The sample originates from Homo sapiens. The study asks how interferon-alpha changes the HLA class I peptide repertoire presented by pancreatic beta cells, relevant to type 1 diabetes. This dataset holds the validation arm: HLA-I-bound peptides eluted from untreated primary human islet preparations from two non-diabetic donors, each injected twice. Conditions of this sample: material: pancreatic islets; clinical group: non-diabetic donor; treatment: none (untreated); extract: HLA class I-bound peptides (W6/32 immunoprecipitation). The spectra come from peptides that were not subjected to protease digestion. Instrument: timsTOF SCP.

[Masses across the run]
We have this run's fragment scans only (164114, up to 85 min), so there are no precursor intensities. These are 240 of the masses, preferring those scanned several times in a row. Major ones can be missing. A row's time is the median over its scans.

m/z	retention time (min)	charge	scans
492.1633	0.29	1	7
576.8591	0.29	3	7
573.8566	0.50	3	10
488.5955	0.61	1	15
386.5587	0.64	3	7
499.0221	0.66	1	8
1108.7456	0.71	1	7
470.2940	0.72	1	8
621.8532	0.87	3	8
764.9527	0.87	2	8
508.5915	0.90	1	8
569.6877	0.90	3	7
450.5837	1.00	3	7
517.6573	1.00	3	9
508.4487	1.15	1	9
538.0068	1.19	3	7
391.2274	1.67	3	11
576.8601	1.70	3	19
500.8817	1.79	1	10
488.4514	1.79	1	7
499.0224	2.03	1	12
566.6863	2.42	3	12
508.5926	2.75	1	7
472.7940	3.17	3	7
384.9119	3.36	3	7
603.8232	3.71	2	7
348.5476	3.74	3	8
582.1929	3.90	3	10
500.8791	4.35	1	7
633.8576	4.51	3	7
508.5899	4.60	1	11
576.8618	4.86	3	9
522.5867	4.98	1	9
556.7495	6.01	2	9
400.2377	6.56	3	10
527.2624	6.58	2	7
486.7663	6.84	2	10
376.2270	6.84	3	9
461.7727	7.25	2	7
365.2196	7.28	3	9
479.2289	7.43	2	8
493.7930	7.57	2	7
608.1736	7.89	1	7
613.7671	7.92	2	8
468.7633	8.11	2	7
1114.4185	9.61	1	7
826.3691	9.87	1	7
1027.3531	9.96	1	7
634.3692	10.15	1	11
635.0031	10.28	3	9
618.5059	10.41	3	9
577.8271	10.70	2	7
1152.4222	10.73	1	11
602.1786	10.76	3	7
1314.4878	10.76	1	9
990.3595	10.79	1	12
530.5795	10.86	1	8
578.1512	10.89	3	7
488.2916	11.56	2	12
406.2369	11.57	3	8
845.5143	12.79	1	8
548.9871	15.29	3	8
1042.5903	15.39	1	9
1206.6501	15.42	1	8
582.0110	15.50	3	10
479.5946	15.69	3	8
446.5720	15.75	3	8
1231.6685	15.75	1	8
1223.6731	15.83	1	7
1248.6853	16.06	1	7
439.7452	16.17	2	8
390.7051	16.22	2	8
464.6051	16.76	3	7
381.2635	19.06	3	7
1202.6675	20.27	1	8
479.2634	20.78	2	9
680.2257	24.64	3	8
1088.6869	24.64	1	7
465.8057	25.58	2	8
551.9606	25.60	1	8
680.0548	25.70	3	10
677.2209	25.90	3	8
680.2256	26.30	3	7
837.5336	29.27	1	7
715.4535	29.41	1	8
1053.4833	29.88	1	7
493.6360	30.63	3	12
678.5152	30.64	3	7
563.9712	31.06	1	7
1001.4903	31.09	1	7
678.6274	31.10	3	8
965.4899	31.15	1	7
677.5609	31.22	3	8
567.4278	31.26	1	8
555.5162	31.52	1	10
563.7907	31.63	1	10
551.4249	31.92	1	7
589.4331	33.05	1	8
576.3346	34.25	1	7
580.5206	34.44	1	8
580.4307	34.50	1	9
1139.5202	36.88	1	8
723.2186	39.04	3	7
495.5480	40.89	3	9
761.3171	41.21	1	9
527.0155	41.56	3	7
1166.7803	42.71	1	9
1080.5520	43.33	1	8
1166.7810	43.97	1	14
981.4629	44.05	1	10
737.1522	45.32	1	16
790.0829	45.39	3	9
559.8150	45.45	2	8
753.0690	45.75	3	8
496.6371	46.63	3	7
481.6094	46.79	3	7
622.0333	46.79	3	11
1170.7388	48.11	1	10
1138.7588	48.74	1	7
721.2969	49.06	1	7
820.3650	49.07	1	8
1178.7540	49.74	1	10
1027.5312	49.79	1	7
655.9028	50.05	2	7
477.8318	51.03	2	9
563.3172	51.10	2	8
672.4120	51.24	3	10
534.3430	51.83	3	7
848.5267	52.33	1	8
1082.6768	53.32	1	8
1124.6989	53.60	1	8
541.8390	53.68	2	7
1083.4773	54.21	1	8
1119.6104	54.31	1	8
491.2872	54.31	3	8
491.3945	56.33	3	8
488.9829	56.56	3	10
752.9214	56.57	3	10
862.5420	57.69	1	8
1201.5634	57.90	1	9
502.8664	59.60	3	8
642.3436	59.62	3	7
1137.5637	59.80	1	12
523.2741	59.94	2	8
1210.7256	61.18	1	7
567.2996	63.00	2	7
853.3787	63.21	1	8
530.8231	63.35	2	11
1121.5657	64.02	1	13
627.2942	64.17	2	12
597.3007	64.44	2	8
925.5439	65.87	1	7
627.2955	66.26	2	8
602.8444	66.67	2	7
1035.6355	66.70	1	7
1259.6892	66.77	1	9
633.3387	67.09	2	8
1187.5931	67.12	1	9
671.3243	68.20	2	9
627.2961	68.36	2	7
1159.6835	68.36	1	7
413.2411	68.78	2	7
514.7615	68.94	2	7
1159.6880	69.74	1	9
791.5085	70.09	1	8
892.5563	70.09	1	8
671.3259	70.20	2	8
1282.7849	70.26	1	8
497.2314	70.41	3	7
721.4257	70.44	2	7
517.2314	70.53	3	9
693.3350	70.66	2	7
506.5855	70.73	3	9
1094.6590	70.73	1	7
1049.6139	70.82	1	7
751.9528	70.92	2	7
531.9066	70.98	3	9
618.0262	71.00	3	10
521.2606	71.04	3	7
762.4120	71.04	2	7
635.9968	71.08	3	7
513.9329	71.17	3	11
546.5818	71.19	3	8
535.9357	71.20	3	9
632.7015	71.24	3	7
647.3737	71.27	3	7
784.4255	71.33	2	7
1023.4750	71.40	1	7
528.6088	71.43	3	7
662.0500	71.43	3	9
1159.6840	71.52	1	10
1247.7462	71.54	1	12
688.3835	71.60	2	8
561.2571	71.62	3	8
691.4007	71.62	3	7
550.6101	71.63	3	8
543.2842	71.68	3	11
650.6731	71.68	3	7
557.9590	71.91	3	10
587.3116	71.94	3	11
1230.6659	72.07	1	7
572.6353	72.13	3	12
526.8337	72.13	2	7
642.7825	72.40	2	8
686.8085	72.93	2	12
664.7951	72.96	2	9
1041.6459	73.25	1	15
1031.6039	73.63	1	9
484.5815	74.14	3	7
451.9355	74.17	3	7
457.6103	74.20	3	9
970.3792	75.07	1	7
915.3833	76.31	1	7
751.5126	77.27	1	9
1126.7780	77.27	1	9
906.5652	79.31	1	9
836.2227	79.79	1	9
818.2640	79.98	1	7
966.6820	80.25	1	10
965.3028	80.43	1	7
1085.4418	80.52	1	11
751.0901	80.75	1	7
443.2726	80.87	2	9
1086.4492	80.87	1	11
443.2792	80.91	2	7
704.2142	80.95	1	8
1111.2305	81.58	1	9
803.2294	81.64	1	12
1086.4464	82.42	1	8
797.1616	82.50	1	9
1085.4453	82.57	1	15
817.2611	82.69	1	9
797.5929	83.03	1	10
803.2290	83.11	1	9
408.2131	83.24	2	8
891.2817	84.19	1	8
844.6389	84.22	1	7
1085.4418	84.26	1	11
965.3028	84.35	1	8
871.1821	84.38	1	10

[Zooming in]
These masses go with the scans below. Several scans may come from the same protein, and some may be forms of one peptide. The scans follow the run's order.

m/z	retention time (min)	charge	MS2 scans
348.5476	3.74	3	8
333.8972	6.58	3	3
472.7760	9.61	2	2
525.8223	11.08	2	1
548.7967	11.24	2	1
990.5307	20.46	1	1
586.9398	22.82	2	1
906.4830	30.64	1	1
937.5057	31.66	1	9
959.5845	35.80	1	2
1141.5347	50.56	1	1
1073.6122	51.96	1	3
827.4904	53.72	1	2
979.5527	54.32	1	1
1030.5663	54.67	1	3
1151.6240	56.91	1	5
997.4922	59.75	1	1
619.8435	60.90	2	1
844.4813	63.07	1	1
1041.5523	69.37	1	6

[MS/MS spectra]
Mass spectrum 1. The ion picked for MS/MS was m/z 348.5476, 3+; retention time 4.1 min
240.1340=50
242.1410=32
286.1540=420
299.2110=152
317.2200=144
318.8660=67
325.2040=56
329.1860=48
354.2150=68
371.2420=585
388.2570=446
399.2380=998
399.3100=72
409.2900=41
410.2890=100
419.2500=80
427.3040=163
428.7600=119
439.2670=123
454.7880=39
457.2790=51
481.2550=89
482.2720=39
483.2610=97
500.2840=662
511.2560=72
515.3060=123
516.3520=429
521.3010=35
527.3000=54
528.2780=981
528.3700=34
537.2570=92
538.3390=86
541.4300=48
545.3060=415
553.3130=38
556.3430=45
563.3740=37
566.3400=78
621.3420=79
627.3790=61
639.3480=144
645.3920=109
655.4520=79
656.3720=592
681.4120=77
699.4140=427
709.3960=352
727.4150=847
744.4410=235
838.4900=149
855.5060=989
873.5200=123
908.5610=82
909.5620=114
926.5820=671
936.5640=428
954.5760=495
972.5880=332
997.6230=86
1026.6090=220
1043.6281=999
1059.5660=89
Fragment annotation: 317.2200 (y3 +KVA), 388.2570 (y4 +A), 516.3520 (y5 +K), 645.3920 (y6 +E), 286.1540 (b2 +RE), 399.2380 (b3 +L), 528.2780 (b4 +E), 656.3720 (b5 +K), 727.4150 (b6 +A), 855.5060 (b7 +K), 954.5760 (b8 +V), 299.2110 (y3-H2O), 627.3790 (y6-H2O), 511.2560 (b4-NH3), 639.3480 (b5-NH3), 709.3960 (b6-H2O), 838.4900 (b7-NH3), 419.2500 (b7-H2O(2+)), 936.5640 (b8-H2O), 371.2420 (a3), 500.2840 (a4), 699.4140 (a6), 926.5820 (a8), 1043.6281 (p), 329.1860 (EKA internal), 427.3040 (KAKV internal), 457.2790 (EKAK internal)
Call: RELEKAKVA
Estimated confidence: 0.99
From: Laminin subunit gamma-1 (LAMC1, P11047)

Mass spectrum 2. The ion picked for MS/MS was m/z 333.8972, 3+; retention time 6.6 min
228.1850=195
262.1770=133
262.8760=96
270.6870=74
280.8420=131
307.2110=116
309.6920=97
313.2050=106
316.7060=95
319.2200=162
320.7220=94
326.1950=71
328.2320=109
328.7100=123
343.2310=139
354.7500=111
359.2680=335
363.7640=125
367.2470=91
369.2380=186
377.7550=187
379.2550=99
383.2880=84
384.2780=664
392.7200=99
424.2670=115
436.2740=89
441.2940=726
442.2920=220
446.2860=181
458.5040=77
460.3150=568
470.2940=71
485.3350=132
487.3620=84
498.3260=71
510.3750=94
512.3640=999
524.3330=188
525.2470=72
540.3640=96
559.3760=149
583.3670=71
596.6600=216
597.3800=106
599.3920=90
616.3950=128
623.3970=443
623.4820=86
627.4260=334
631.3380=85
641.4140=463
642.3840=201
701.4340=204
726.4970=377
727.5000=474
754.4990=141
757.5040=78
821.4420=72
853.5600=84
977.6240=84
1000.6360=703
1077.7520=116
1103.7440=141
Fragment annotation: 359.2680 (y3 +IVK), 460.3150 (y4 +T), 559.3760 (y5 +V), 616.3950 (y6 +G), 384.2780 (b3 +RVK), 441.2940 (b4 +G), 540.3640 (b5 +V), 270.6870 (b5(2+)), 641.4140 (b6 +T), 754.4990 (b7 +I), 377.7550 (b7(2+)), 853.5600 (b8 +V), 599.3920 (y6-NH3), 726.4970 (y7-H2O), 367.2470 (b3-NH3), 424.2670 (b4-NH3), 262.1770 (b5-NH3(2+)), 623.3970 (b6-H2O), 369.2380 (b7-NH3(2+)), 228.1850 (a2), 512.3640 (a5), 442.2920 (b4 iso1)
Call: RVKGVTIVK
Estimated confidence: 0.99
From: YEATS domain-containing protein 4 (YEATS4, O95619)

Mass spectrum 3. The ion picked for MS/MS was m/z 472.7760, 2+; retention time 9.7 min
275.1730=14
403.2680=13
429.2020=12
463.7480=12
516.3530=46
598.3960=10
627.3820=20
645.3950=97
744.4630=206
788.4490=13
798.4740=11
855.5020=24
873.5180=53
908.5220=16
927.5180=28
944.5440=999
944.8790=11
Fragment annotation: 275.1730 (y3 +KGA), 403.2680 (y4 +K), 516.3530 (y5 +L), 645.3950 (y6 +E), 744.4630 (y7 +V), 873.5180 (y8 +E), 429.2020 (b4), 798.4740 (b7 +LKK), 855.5020 (b8 +G), 627.3820 (y6-H2O), 944.5440 (p)
Call: AEVELKKGA
Estimated confidence: 0.99
From: Pyruvate kinase PKM (PKM, P14618)

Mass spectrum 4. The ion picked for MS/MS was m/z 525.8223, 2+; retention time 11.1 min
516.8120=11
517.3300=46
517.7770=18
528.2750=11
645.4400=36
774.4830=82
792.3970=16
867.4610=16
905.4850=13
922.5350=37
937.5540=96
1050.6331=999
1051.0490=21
Fragment annotation: 517.3300 (y4), 645.4400 (y5 +K), 774.4830 (y6 +E), 937.5540 (y7 +Y), 516.8120 (p-H2O(2+)), 1050.6331 (p)
Call: IYEKTIRK
Estimated confidence: 0.99
From: Protein POF1B (POF1B, Q8WVV4)

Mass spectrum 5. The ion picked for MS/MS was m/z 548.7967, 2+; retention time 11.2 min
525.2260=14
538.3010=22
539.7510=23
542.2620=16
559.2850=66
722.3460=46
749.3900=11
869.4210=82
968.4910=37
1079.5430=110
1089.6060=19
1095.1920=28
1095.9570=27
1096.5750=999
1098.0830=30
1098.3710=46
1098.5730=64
Fragment annotation: 559.2850 (y5), 722.3460 (y6 +Y), 869.4210 (y7 +F), 968.4910 (y8 +V), 538.3010 (b4), 749.3900 (b6 +PN), 542.2620 (y5-NH3), 1096.5750 (p)
Call: KVFYPNSNK
Estimated confidence: 0.99
From: Piercer of microtubule wall 1 protein (PIERCE1, Q5BN46)

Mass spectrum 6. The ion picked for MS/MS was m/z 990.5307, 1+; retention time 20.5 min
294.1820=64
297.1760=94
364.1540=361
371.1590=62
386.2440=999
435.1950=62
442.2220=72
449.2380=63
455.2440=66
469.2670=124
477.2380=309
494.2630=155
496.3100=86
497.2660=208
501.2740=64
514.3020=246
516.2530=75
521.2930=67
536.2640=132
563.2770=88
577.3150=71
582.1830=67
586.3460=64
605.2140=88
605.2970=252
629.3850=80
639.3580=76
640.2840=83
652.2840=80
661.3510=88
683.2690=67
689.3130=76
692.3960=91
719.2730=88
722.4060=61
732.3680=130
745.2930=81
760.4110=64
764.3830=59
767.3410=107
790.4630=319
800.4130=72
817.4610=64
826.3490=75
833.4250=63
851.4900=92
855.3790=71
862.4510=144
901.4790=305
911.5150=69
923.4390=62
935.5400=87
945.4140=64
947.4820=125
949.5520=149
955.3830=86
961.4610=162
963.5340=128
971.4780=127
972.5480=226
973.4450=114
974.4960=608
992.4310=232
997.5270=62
Fragment annotation: 386.2440 (y4), 514.3020 (y5 +Q), 790.4630 (y7 +YL), 364.1540 (b3 +AEY), 477.2380 (b4 +L), 605.2970 (b5 +Q), 901.4790 (b8 +PKA), 449.2380 (a4)
Call: AEYLQPKAA
Estimated confidence: 0.99
From: Transforming growth factor beta receptor type 3 (TGFBR3, Q03167)

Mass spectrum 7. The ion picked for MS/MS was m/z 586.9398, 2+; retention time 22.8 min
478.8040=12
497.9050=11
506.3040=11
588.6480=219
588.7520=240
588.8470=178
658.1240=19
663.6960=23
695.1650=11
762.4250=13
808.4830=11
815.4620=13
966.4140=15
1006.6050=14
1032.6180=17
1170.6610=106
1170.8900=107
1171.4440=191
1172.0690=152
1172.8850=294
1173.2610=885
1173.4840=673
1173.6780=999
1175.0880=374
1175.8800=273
Fragment annotation: nothing assigned
Call: no confident match

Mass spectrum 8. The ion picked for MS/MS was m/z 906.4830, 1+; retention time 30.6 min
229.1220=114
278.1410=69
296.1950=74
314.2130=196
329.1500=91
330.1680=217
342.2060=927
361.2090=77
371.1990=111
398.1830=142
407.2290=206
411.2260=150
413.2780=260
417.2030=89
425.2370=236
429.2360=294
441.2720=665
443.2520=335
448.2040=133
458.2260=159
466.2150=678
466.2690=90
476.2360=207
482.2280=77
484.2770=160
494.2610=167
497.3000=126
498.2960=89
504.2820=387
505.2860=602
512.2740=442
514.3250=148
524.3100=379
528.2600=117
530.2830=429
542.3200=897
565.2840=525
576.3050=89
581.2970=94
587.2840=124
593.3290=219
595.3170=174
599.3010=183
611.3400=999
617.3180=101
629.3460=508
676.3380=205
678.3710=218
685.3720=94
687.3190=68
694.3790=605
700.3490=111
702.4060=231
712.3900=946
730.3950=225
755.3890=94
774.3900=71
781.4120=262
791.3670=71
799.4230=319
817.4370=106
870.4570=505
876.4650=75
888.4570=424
Fragment annotation: 278.1410 (y3 +TSA), 466.2150 (y5 +TS), 565.2840 (y6 +V), 678.3710 (y7 +I), 229.1220 (b2 +VE), 342.2060 (b3 +I), 441.2720 (b4 +V), 542.3200 (b5 +T), 629.3460 (b6 +S), 730.3950 (b7 +T), 817.4370 (b8 +S), 448.2040 (y5-H2O), 524.3100 (b5-H2O), 611.3400 (b6-H2O), 712.3900 (b7-H2O), 799.4230 (b8-H2O), 314.2130 (a3), 413.2780 (a4), 514.3250 (a5), 702.4060 (a7), 888.4570 (p-H2O), 443.2520 (EIVT internal)
Call: VEIVTSTSA
Estimated confidence: 0.99
From: Zinc finger protein 638 (ZNF638, Q14966)

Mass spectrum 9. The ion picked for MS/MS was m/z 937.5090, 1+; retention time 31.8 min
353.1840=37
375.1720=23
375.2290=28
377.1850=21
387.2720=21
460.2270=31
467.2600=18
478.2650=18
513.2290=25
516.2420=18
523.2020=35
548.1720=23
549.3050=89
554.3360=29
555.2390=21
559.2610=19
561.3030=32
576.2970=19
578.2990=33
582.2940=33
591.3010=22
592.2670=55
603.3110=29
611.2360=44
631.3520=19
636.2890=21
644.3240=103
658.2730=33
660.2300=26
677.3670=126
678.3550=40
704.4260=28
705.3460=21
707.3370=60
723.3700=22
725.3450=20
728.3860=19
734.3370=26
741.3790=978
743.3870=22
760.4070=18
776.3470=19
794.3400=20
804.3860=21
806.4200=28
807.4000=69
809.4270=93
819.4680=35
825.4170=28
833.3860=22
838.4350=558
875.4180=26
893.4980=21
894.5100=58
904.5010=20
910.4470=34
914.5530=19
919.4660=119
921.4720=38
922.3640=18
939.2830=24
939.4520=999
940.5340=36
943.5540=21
Fragment annotation: 644.3240 (y6), 741.3790 (y7 +P), 838.4350 (y8 +P), 478.2650 (b5), 549.3050 (b6 +A), 677.3670 (b7 +Q), 806.4200 (b8 +E), 723.3700 (y7-H2O), 919.4660 (p-H2O), 353.1840 (PPSA internal), 513.2290 (PSAQE internal), 578.2990 (PPPSAQ internal)
Call: VPPPSAQEI
Estimated confidence: 0.99
From: Homocysteine-responsive endoplasmic reticulum-resident ubiquitin-like domain member 1 protein (HERPUD1, Q15011)

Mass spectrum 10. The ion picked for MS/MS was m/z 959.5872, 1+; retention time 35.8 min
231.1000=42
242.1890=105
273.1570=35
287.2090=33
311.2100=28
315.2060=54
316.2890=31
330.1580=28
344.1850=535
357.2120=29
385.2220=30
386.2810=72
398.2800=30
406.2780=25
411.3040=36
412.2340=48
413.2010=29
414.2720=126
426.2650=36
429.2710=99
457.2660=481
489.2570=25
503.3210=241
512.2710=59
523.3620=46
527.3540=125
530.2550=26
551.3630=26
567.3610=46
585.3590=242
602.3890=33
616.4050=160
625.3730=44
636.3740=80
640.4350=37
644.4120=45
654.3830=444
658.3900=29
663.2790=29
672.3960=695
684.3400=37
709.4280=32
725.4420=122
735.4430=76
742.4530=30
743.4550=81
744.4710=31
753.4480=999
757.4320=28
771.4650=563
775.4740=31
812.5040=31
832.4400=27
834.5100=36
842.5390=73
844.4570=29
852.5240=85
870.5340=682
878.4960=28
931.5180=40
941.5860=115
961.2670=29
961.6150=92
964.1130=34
Fragment annotation: 503.3210 (y5), 616.4050 (y6 +L), 231.1000 (b2 +TE), 344.1850 (b3 +I), 457.2660 (b4 +L), 585.3590 (b5 +K), 672.3960 (b6 +S), 771.4650 (b7 +V), 870.5340 (b8 +V), 357.2120 (y4-H2O), 654.3830 (b6-H2O), 753.4480 (b7-H2O), 852.5240 (b8-H2O), 429.2710 (a4), 842.5390 (a8), 242.1890 (LK internal), 315.2060 (KSV internal), 414.2720 (KSVV internal)
Call: TEILKSVVA
Estimated confidence: 0.99
From: Prohibitin 1 (PHB1, P35232)

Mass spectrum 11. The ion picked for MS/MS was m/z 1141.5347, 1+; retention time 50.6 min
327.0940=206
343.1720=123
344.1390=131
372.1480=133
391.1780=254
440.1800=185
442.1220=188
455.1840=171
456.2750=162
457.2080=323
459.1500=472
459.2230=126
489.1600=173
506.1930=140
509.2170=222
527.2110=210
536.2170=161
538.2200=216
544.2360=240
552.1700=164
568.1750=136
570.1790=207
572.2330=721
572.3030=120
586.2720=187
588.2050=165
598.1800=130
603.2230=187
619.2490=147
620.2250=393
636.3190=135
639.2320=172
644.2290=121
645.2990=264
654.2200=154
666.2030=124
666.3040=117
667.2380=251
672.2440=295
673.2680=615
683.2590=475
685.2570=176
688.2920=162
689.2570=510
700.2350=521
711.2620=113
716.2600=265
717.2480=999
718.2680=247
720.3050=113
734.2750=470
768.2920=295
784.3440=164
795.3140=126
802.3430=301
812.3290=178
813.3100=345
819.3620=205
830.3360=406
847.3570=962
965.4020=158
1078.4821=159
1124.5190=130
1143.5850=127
Fragment annotation: 636.3190 (y5), 506.1930 (b4), 620.2250 (b5 +N), 734.2750 (b6 +N), 847.3570 (b7 +L), 489.1600 (b4-NH3), 603.2230 (b5-NH3), 716.2600 (b6-H2O), 717.2480 (b6-NH3), 830.3360 (b7-NH3), 819.3620 (a7), 1124.5190 (p-NH3), 457.2080 (DNNL internal), 459.1500 (DDNN internal)
Call: FQDDNNLYL
Estimated confidence: 0.99
From: Serine/threonine-protein kinase MRCK alpha (CDC42BPA, Q5VT25)

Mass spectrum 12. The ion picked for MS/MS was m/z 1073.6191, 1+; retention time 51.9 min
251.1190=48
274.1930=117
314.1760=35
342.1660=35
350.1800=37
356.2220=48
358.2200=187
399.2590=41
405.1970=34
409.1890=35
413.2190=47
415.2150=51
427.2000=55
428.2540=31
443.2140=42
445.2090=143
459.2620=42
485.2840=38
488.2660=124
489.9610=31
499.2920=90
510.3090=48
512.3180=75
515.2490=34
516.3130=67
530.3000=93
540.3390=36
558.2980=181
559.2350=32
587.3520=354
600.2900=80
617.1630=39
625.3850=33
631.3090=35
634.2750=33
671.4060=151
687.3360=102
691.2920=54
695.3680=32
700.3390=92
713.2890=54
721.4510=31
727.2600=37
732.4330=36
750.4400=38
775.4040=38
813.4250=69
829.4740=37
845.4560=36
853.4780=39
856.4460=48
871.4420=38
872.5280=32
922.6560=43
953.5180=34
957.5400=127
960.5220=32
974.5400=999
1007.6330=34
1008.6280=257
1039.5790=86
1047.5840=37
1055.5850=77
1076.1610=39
Fragment annotation: 274.1930 (y2 +RV), 516.3130 (y4 +LE), 587.3520 (y5 +A), 829.4740 (y7 +LE), 960.5220 (y8 +M), 358.2200 (b3 +IML), 558.2980 (b5 +EA), 671.4060 (b6 +L), 499.2920 (y4-NH3), 530.3000 (a5), 1055.5850 (p-H2O), 314.1760 (LEA internal), 443.2140 (EALE internal), 445.2090 (MLEA internal)
Call: IMLEALERV
Estimated confidence: 0.99
From: Putative small nuclear ribonucleoprotein G-like protein 15 (SNRPGP15, A8MWD9) (or a close relative)

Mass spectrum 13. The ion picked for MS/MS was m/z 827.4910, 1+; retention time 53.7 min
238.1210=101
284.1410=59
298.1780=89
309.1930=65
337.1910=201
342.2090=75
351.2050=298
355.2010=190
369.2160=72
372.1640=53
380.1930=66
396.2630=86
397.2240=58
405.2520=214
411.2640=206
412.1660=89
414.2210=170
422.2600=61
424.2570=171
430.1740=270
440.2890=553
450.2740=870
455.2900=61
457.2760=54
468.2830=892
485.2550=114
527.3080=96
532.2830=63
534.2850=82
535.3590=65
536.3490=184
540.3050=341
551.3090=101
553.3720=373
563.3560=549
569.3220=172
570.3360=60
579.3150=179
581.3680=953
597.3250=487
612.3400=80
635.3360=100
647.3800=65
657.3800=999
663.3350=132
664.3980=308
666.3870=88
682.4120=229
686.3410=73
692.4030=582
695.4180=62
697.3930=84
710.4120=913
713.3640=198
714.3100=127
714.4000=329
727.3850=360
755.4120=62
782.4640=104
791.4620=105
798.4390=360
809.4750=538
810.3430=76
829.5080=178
Fragment annotation: 714.4000 (y7), 298.1780 (b3 +LSP), 411.2640 (b4 +L), 468.2830 (b5 +G), 581.3680 (b6 +I), 710.4120 (b7 +E), 342.2090 (y3-H2O), 450.2740 (b5-H2O), 563.3560 (b6-H2O), 692.4030 (b7-H2O), 440.2890 (a5), 553.3720 (a6), 682.4120 (a7), 809.4750 (p-H2O), 355.2010 (SPLG internal)
Call: LSPLGIEV
Estimated confidence: 0.50
Also possible: IGPTVLEV (prob. 0.40)
The fragments do not clearly separate these candidates.

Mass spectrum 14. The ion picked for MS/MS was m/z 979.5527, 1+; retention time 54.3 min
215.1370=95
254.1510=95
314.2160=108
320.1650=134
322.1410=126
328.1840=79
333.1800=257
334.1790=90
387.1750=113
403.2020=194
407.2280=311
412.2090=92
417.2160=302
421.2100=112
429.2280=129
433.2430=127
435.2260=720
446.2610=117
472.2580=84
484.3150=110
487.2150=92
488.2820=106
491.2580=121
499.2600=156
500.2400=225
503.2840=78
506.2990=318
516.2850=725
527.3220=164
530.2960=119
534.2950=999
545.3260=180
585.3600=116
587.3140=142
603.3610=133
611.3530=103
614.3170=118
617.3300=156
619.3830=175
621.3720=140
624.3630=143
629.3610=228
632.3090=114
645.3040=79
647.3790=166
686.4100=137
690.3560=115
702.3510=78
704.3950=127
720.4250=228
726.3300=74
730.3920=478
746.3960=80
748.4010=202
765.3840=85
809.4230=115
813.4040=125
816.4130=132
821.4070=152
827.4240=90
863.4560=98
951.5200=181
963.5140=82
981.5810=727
Fragment annotation: 333.1800 (y3 +TNV), 446.2610 (y4 +L), 545.3260 (y5 +V), 765.3840 (y7 +GY), 215.1370 (b2 +TI), 435.2260 (b4 +GY), 534.2950 (b5 +V), 647.3790 (b6 +L), 748.4010 (b7 +T), 429.2280 (y4-NH3), 527.3220 (y5-H2O), 690.3560 (y6-H2O), 417.2160 (b4-H2O), 516.2850 (b5-H2O), 629.3610 (b6-H2O), 730.3920 (b7-H2O), 407.2280 (a4), 506.2990 (a5), 619.3830 (a6), 720.4250 (a7), 320.1650 (GYV internal), 334.1790 (IGY internal), 433.2430 (IGYV internal)
Call: TIGYVLTNV
Estimated confidence: 0.99
From: Cystine/glutamate transporter (SLC7A11, Q9UPY5)

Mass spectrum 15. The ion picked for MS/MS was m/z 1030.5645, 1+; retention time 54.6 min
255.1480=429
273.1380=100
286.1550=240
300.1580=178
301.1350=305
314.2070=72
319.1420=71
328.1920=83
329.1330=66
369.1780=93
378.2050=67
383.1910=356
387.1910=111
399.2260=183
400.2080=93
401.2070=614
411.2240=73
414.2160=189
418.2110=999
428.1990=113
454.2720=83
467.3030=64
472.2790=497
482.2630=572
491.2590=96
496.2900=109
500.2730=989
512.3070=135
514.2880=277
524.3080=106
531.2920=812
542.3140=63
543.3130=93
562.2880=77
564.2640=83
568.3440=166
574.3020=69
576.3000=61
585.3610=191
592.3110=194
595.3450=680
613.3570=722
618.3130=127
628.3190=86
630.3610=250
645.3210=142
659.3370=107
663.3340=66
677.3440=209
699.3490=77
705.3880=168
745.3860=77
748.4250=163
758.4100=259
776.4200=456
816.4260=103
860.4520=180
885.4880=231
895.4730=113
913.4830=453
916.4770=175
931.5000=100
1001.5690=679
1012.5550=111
Fragment annotation: 255.1480 (y2 +HV), 418.2110 (y3 +Y), 531.2920 (y4 +L), 630.3610 (y5 +V), 745.3860 (y6 +D), 816.4260 (y7 +A), 401.2070 (b4), 500.2730 (b5 +V), 613.3570 (b6 +L), 776.4200 (b7 +Y), 913.4830 (b8 +H), 383.1910 (b4-H2O), 482.2630 (b5-H2O), 595.3450 (b6-H2O), 758.4100 (b7-H2O), 895.4730 (b8-H2O), 472.2790 (a5), 585.3610 (a6), 748.4250 (a7), 885.4880 (a8), 1012.5550 (p-H2O), 273.1380 (YH-CO internal), 300.1580 (LAD internal), 301.1350 (YH internal), 328.1920 (DVL internal), 399.2260 (LADV internal), 414.2160 (LYH internal), 491.2590 (DVLY internal)
Call: TLADVLYHV
Estimated confidence: 0.99
From: Set1/Ash2 histone methyltransferase complex subunit ASH2 (ASH2L, Q9UBL3)

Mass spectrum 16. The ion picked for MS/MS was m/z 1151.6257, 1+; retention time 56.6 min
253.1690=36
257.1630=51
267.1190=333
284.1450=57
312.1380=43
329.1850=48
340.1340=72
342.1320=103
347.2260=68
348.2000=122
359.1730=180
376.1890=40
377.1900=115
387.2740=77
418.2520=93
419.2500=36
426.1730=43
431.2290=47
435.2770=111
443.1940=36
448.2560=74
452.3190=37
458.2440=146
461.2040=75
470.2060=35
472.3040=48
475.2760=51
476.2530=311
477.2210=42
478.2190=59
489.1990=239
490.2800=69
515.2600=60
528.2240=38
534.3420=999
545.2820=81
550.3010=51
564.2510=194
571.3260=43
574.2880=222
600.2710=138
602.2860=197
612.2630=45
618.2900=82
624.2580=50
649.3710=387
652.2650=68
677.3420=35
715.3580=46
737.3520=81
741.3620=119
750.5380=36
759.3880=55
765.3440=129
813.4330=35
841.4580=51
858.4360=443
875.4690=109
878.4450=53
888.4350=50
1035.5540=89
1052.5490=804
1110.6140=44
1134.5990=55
Fragment annotation: 387.2740 (y3 +IRV), 534.3420 (y4 +F), 649.3710 (y5 +D), 875.4690 (y7 +PE), 618.2900 (b5), 765.3440 (b6 +F), 878.4450 (b7 +I), 858.4360 (y7-NH3), 600.2710 (b5-H2O), 737.3520 (a6), 1134.5990 (p-NH3), 342.1320 (PED internal), 376.1890 (DFI internal), 489.1990 (PEDF internal), 602.2860 (PEDFI internal)
Call: YLPEDFIRV
Estimated confidence: 0.99
From: Interleukin-1 receptor-associated kinase-like 2 (IRAK2, O43187)

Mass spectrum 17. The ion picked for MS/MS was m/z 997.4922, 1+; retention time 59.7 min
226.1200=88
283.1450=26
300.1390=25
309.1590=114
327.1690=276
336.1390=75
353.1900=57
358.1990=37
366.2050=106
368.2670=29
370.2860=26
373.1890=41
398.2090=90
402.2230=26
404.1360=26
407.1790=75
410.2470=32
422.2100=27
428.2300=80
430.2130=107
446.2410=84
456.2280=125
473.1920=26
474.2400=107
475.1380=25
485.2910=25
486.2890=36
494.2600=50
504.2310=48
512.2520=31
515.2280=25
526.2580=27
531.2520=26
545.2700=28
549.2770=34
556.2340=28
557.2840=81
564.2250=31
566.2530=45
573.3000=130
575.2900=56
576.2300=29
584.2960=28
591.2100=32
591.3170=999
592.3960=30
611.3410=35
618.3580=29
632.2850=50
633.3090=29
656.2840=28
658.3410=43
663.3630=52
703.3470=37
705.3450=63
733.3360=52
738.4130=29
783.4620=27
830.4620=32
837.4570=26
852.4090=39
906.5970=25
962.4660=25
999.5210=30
Fragment annotation: 366.2050 (y3 +TFV), 494.2600 (y4 +Q), 591.3170 (y5 +P), 336.1390 (b3 +GMF), 407.1790 (b4 +A), 504.2310 (b5 +P), 632.2850 (b6 +Q), 733.3360 (b7 +T), 573.3000 (y5-H2O), 705.3450 (a7), 309.1590 (PQT-H2O internal), 327.1690 (PQT internal), 398.2090 (APQT internal), 474.2400 (PQTF internal)
Call: GMFAPQTFV
Estimated confidence: 0.99
From: Ski-like protein (SKIL, P12757)

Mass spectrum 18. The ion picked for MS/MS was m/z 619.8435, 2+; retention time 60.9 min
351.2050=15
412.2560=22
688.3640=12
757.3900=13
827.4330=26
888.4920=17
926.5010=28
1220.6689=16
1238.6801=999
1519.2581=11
Fragment annotation: 351.2050 (y3 +GKF), 827.4330 (y7), 926.5010 (y8 +V), 412.2560 (b4), 688.3640 (b6 +FE), 888.4920 (b8 +SI), 757.3900 (b7-H2O), 1238.6801 (p)
Call: (ac)-AAKVFESIGKF
Estimated confidence: 0.90
From: Prohibitin 1 (PHB1, P35232)

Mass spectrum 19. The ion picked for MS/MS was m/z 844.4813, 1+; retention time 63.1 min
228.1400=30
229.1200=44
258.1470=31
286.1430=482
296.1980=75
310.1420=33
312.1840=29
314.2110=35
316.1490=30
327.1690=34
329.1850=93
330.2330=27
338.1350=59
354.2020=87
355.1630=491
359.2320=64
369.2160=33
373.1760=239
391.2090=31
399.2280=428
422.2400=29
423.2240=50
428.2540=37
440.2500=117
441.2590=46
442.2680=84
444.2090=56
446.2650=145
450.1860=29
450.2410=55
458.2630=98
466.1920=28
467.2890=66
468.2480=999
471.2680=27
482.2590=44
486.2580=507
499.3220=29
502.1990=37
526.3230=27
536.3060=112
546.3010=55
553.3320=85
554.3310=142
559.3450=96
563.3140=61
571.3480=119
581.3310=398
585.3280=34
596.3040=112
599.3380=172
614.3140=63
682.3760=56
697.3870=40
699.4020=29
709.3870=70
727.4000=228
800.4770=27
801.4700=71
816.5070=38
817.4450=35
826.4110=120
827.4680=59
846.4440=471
Fragment annotation: 359.2320 (y4), 446.2650 (y5 +S), 559.3450 (y6 +I), 229.1200 (b2 +VE), 286.1430 (b3 +G), 399.2280 (b4 +I), 486.2580 (b5 +S), 585.3280 (b6 +V), 428.2540 (y5-H2O), 727.4000 (y8-H2O), 468.2480 (b5-H2O), 258.1470 (a3), 458.2630 (a5), 827.4680 (p-NH3), 228.1400 (VGA internal)
Call: VEGISVGAI
Estimated confidence: 0.50
Also possible: LDGISQVL (prob. 0.50)
The fragments do not clearly separate these candidates.
From: Diphthine--ammonia ligase (DPH6, Q7L8W6), if the peptide is right

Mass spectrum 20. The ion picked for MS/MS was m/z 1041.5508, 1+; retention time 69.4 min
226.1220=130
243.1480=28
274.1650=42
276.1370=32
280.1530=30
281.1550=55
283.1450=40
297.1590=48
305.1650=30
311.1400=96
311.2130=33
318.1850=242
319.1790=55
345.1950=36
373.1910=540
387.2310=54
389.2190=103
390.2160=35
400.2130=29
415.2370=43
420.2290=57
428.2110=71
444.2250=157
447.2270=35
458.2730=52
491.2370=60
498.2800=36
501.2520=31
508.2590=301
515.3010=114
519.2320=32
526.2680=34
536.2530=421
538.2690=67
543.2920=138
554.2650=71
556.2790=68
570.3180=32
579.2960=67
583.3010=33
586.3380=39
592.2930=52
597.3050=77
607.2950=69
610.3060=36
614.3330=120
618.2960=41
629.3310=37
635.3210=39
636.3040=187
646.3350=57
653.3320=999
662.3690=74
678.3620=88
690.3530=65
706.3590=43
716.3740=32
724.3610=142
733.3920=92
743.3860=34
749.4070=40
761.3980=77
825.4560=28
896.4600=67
Fragment annotation: 281.1550 (y2 +YV), 428.2110 (y3 +F), 556.2790 (y4 +Q), 653.3320 (y5 +P), 724.3610 (y6 +A), 318.1850 (b3 +GLF), 389.2190 (b4 +A), 614.3330 (b6 +PQ), 761.3980 (b7 +F), 538.2690 (y4-H2O), 636.3040 (y5-NH3), 597.3050 (b6-NH3), 743.3860 (b7-H2O), 586.3380 (a6), 297.1590 (APQ internal), 373.1910 (PQF internal), 444.2250 (FAPQ internal), 536.2530 (PQFY internal), 390.2160 (b4 iso1)
Call: GLFAPQFYV
Estimated confidence: 0.99
From: Ski-like protein (SKIL, P12757)

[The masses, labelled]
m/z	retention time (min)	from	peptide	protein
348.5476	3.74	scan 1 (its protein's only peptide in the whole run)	RELEKAKVA	LAMC1 (rests on one peptide)
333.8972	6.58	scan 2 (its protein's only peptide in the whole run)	RVKGVTIVK	YEATS4 (rests on one peptide)
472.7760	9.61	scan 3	AEVELKKGA	PKM
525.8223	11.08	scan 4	IYEKTIRK	POF1B
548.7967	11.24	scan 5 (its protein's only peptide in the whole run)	KVFYPNSNK	PIERCE1 (rests on one peptide)
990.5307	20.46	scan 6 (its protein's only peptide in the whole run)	AEYLQPKAA	TGFBR3 (rests on one peptide)
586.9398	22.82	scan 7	unknown	-
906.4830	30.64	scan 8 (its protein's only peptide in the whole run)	VEIVTSTSA	ZNF638 (rests on one peptide)
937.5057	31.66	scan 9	VPPPSAQEI	HERPUD1
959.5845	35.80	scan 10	TEILKSVVA	PHB1
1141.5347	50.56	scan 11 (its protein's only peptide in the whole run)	FQDDNNLYL	CDC42BPA (rests on one peptide)
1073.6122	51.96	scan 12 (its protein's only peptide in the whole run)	IMLEALERV	SNRPGP15 (or a close relative) (rests on one peptide)
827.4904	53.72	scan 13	LSPLGIEV (uncertain)	-
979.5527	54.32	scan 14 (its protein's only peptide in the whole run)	TIGYVLTNV	SLC7A11 (rests on one peptide)
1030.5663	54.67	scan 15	TLADVLYHV	ASH2L
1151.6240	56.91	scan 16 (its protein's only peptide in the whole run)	YLPEDFIRV	IRAK2 (rests on one peptide)
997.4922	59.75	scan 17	GMFAPQTFV	SKIL
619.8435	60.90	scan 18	(ac)-AAKVFESIGKF	PHB1
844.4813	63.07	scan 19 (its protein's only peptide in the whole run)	VEGISVGAI (only a guess)	DPH6, if the peptide is right (rests on one peptide)
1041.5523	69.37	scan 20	GLFAPQFYV	SKIL

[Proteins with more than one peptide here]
- Scans 10 and 18: 2 peptides of Prohibitin 1 (PHB1, P35232). These scans cover residues 2-12 and 124-132 of its 272 residues.
- Scans 17 and 20: 2 peptides of Ski-like protein (SKIL, P12757). These scans cover residues 274-282 and 296-304 of its 684 residues.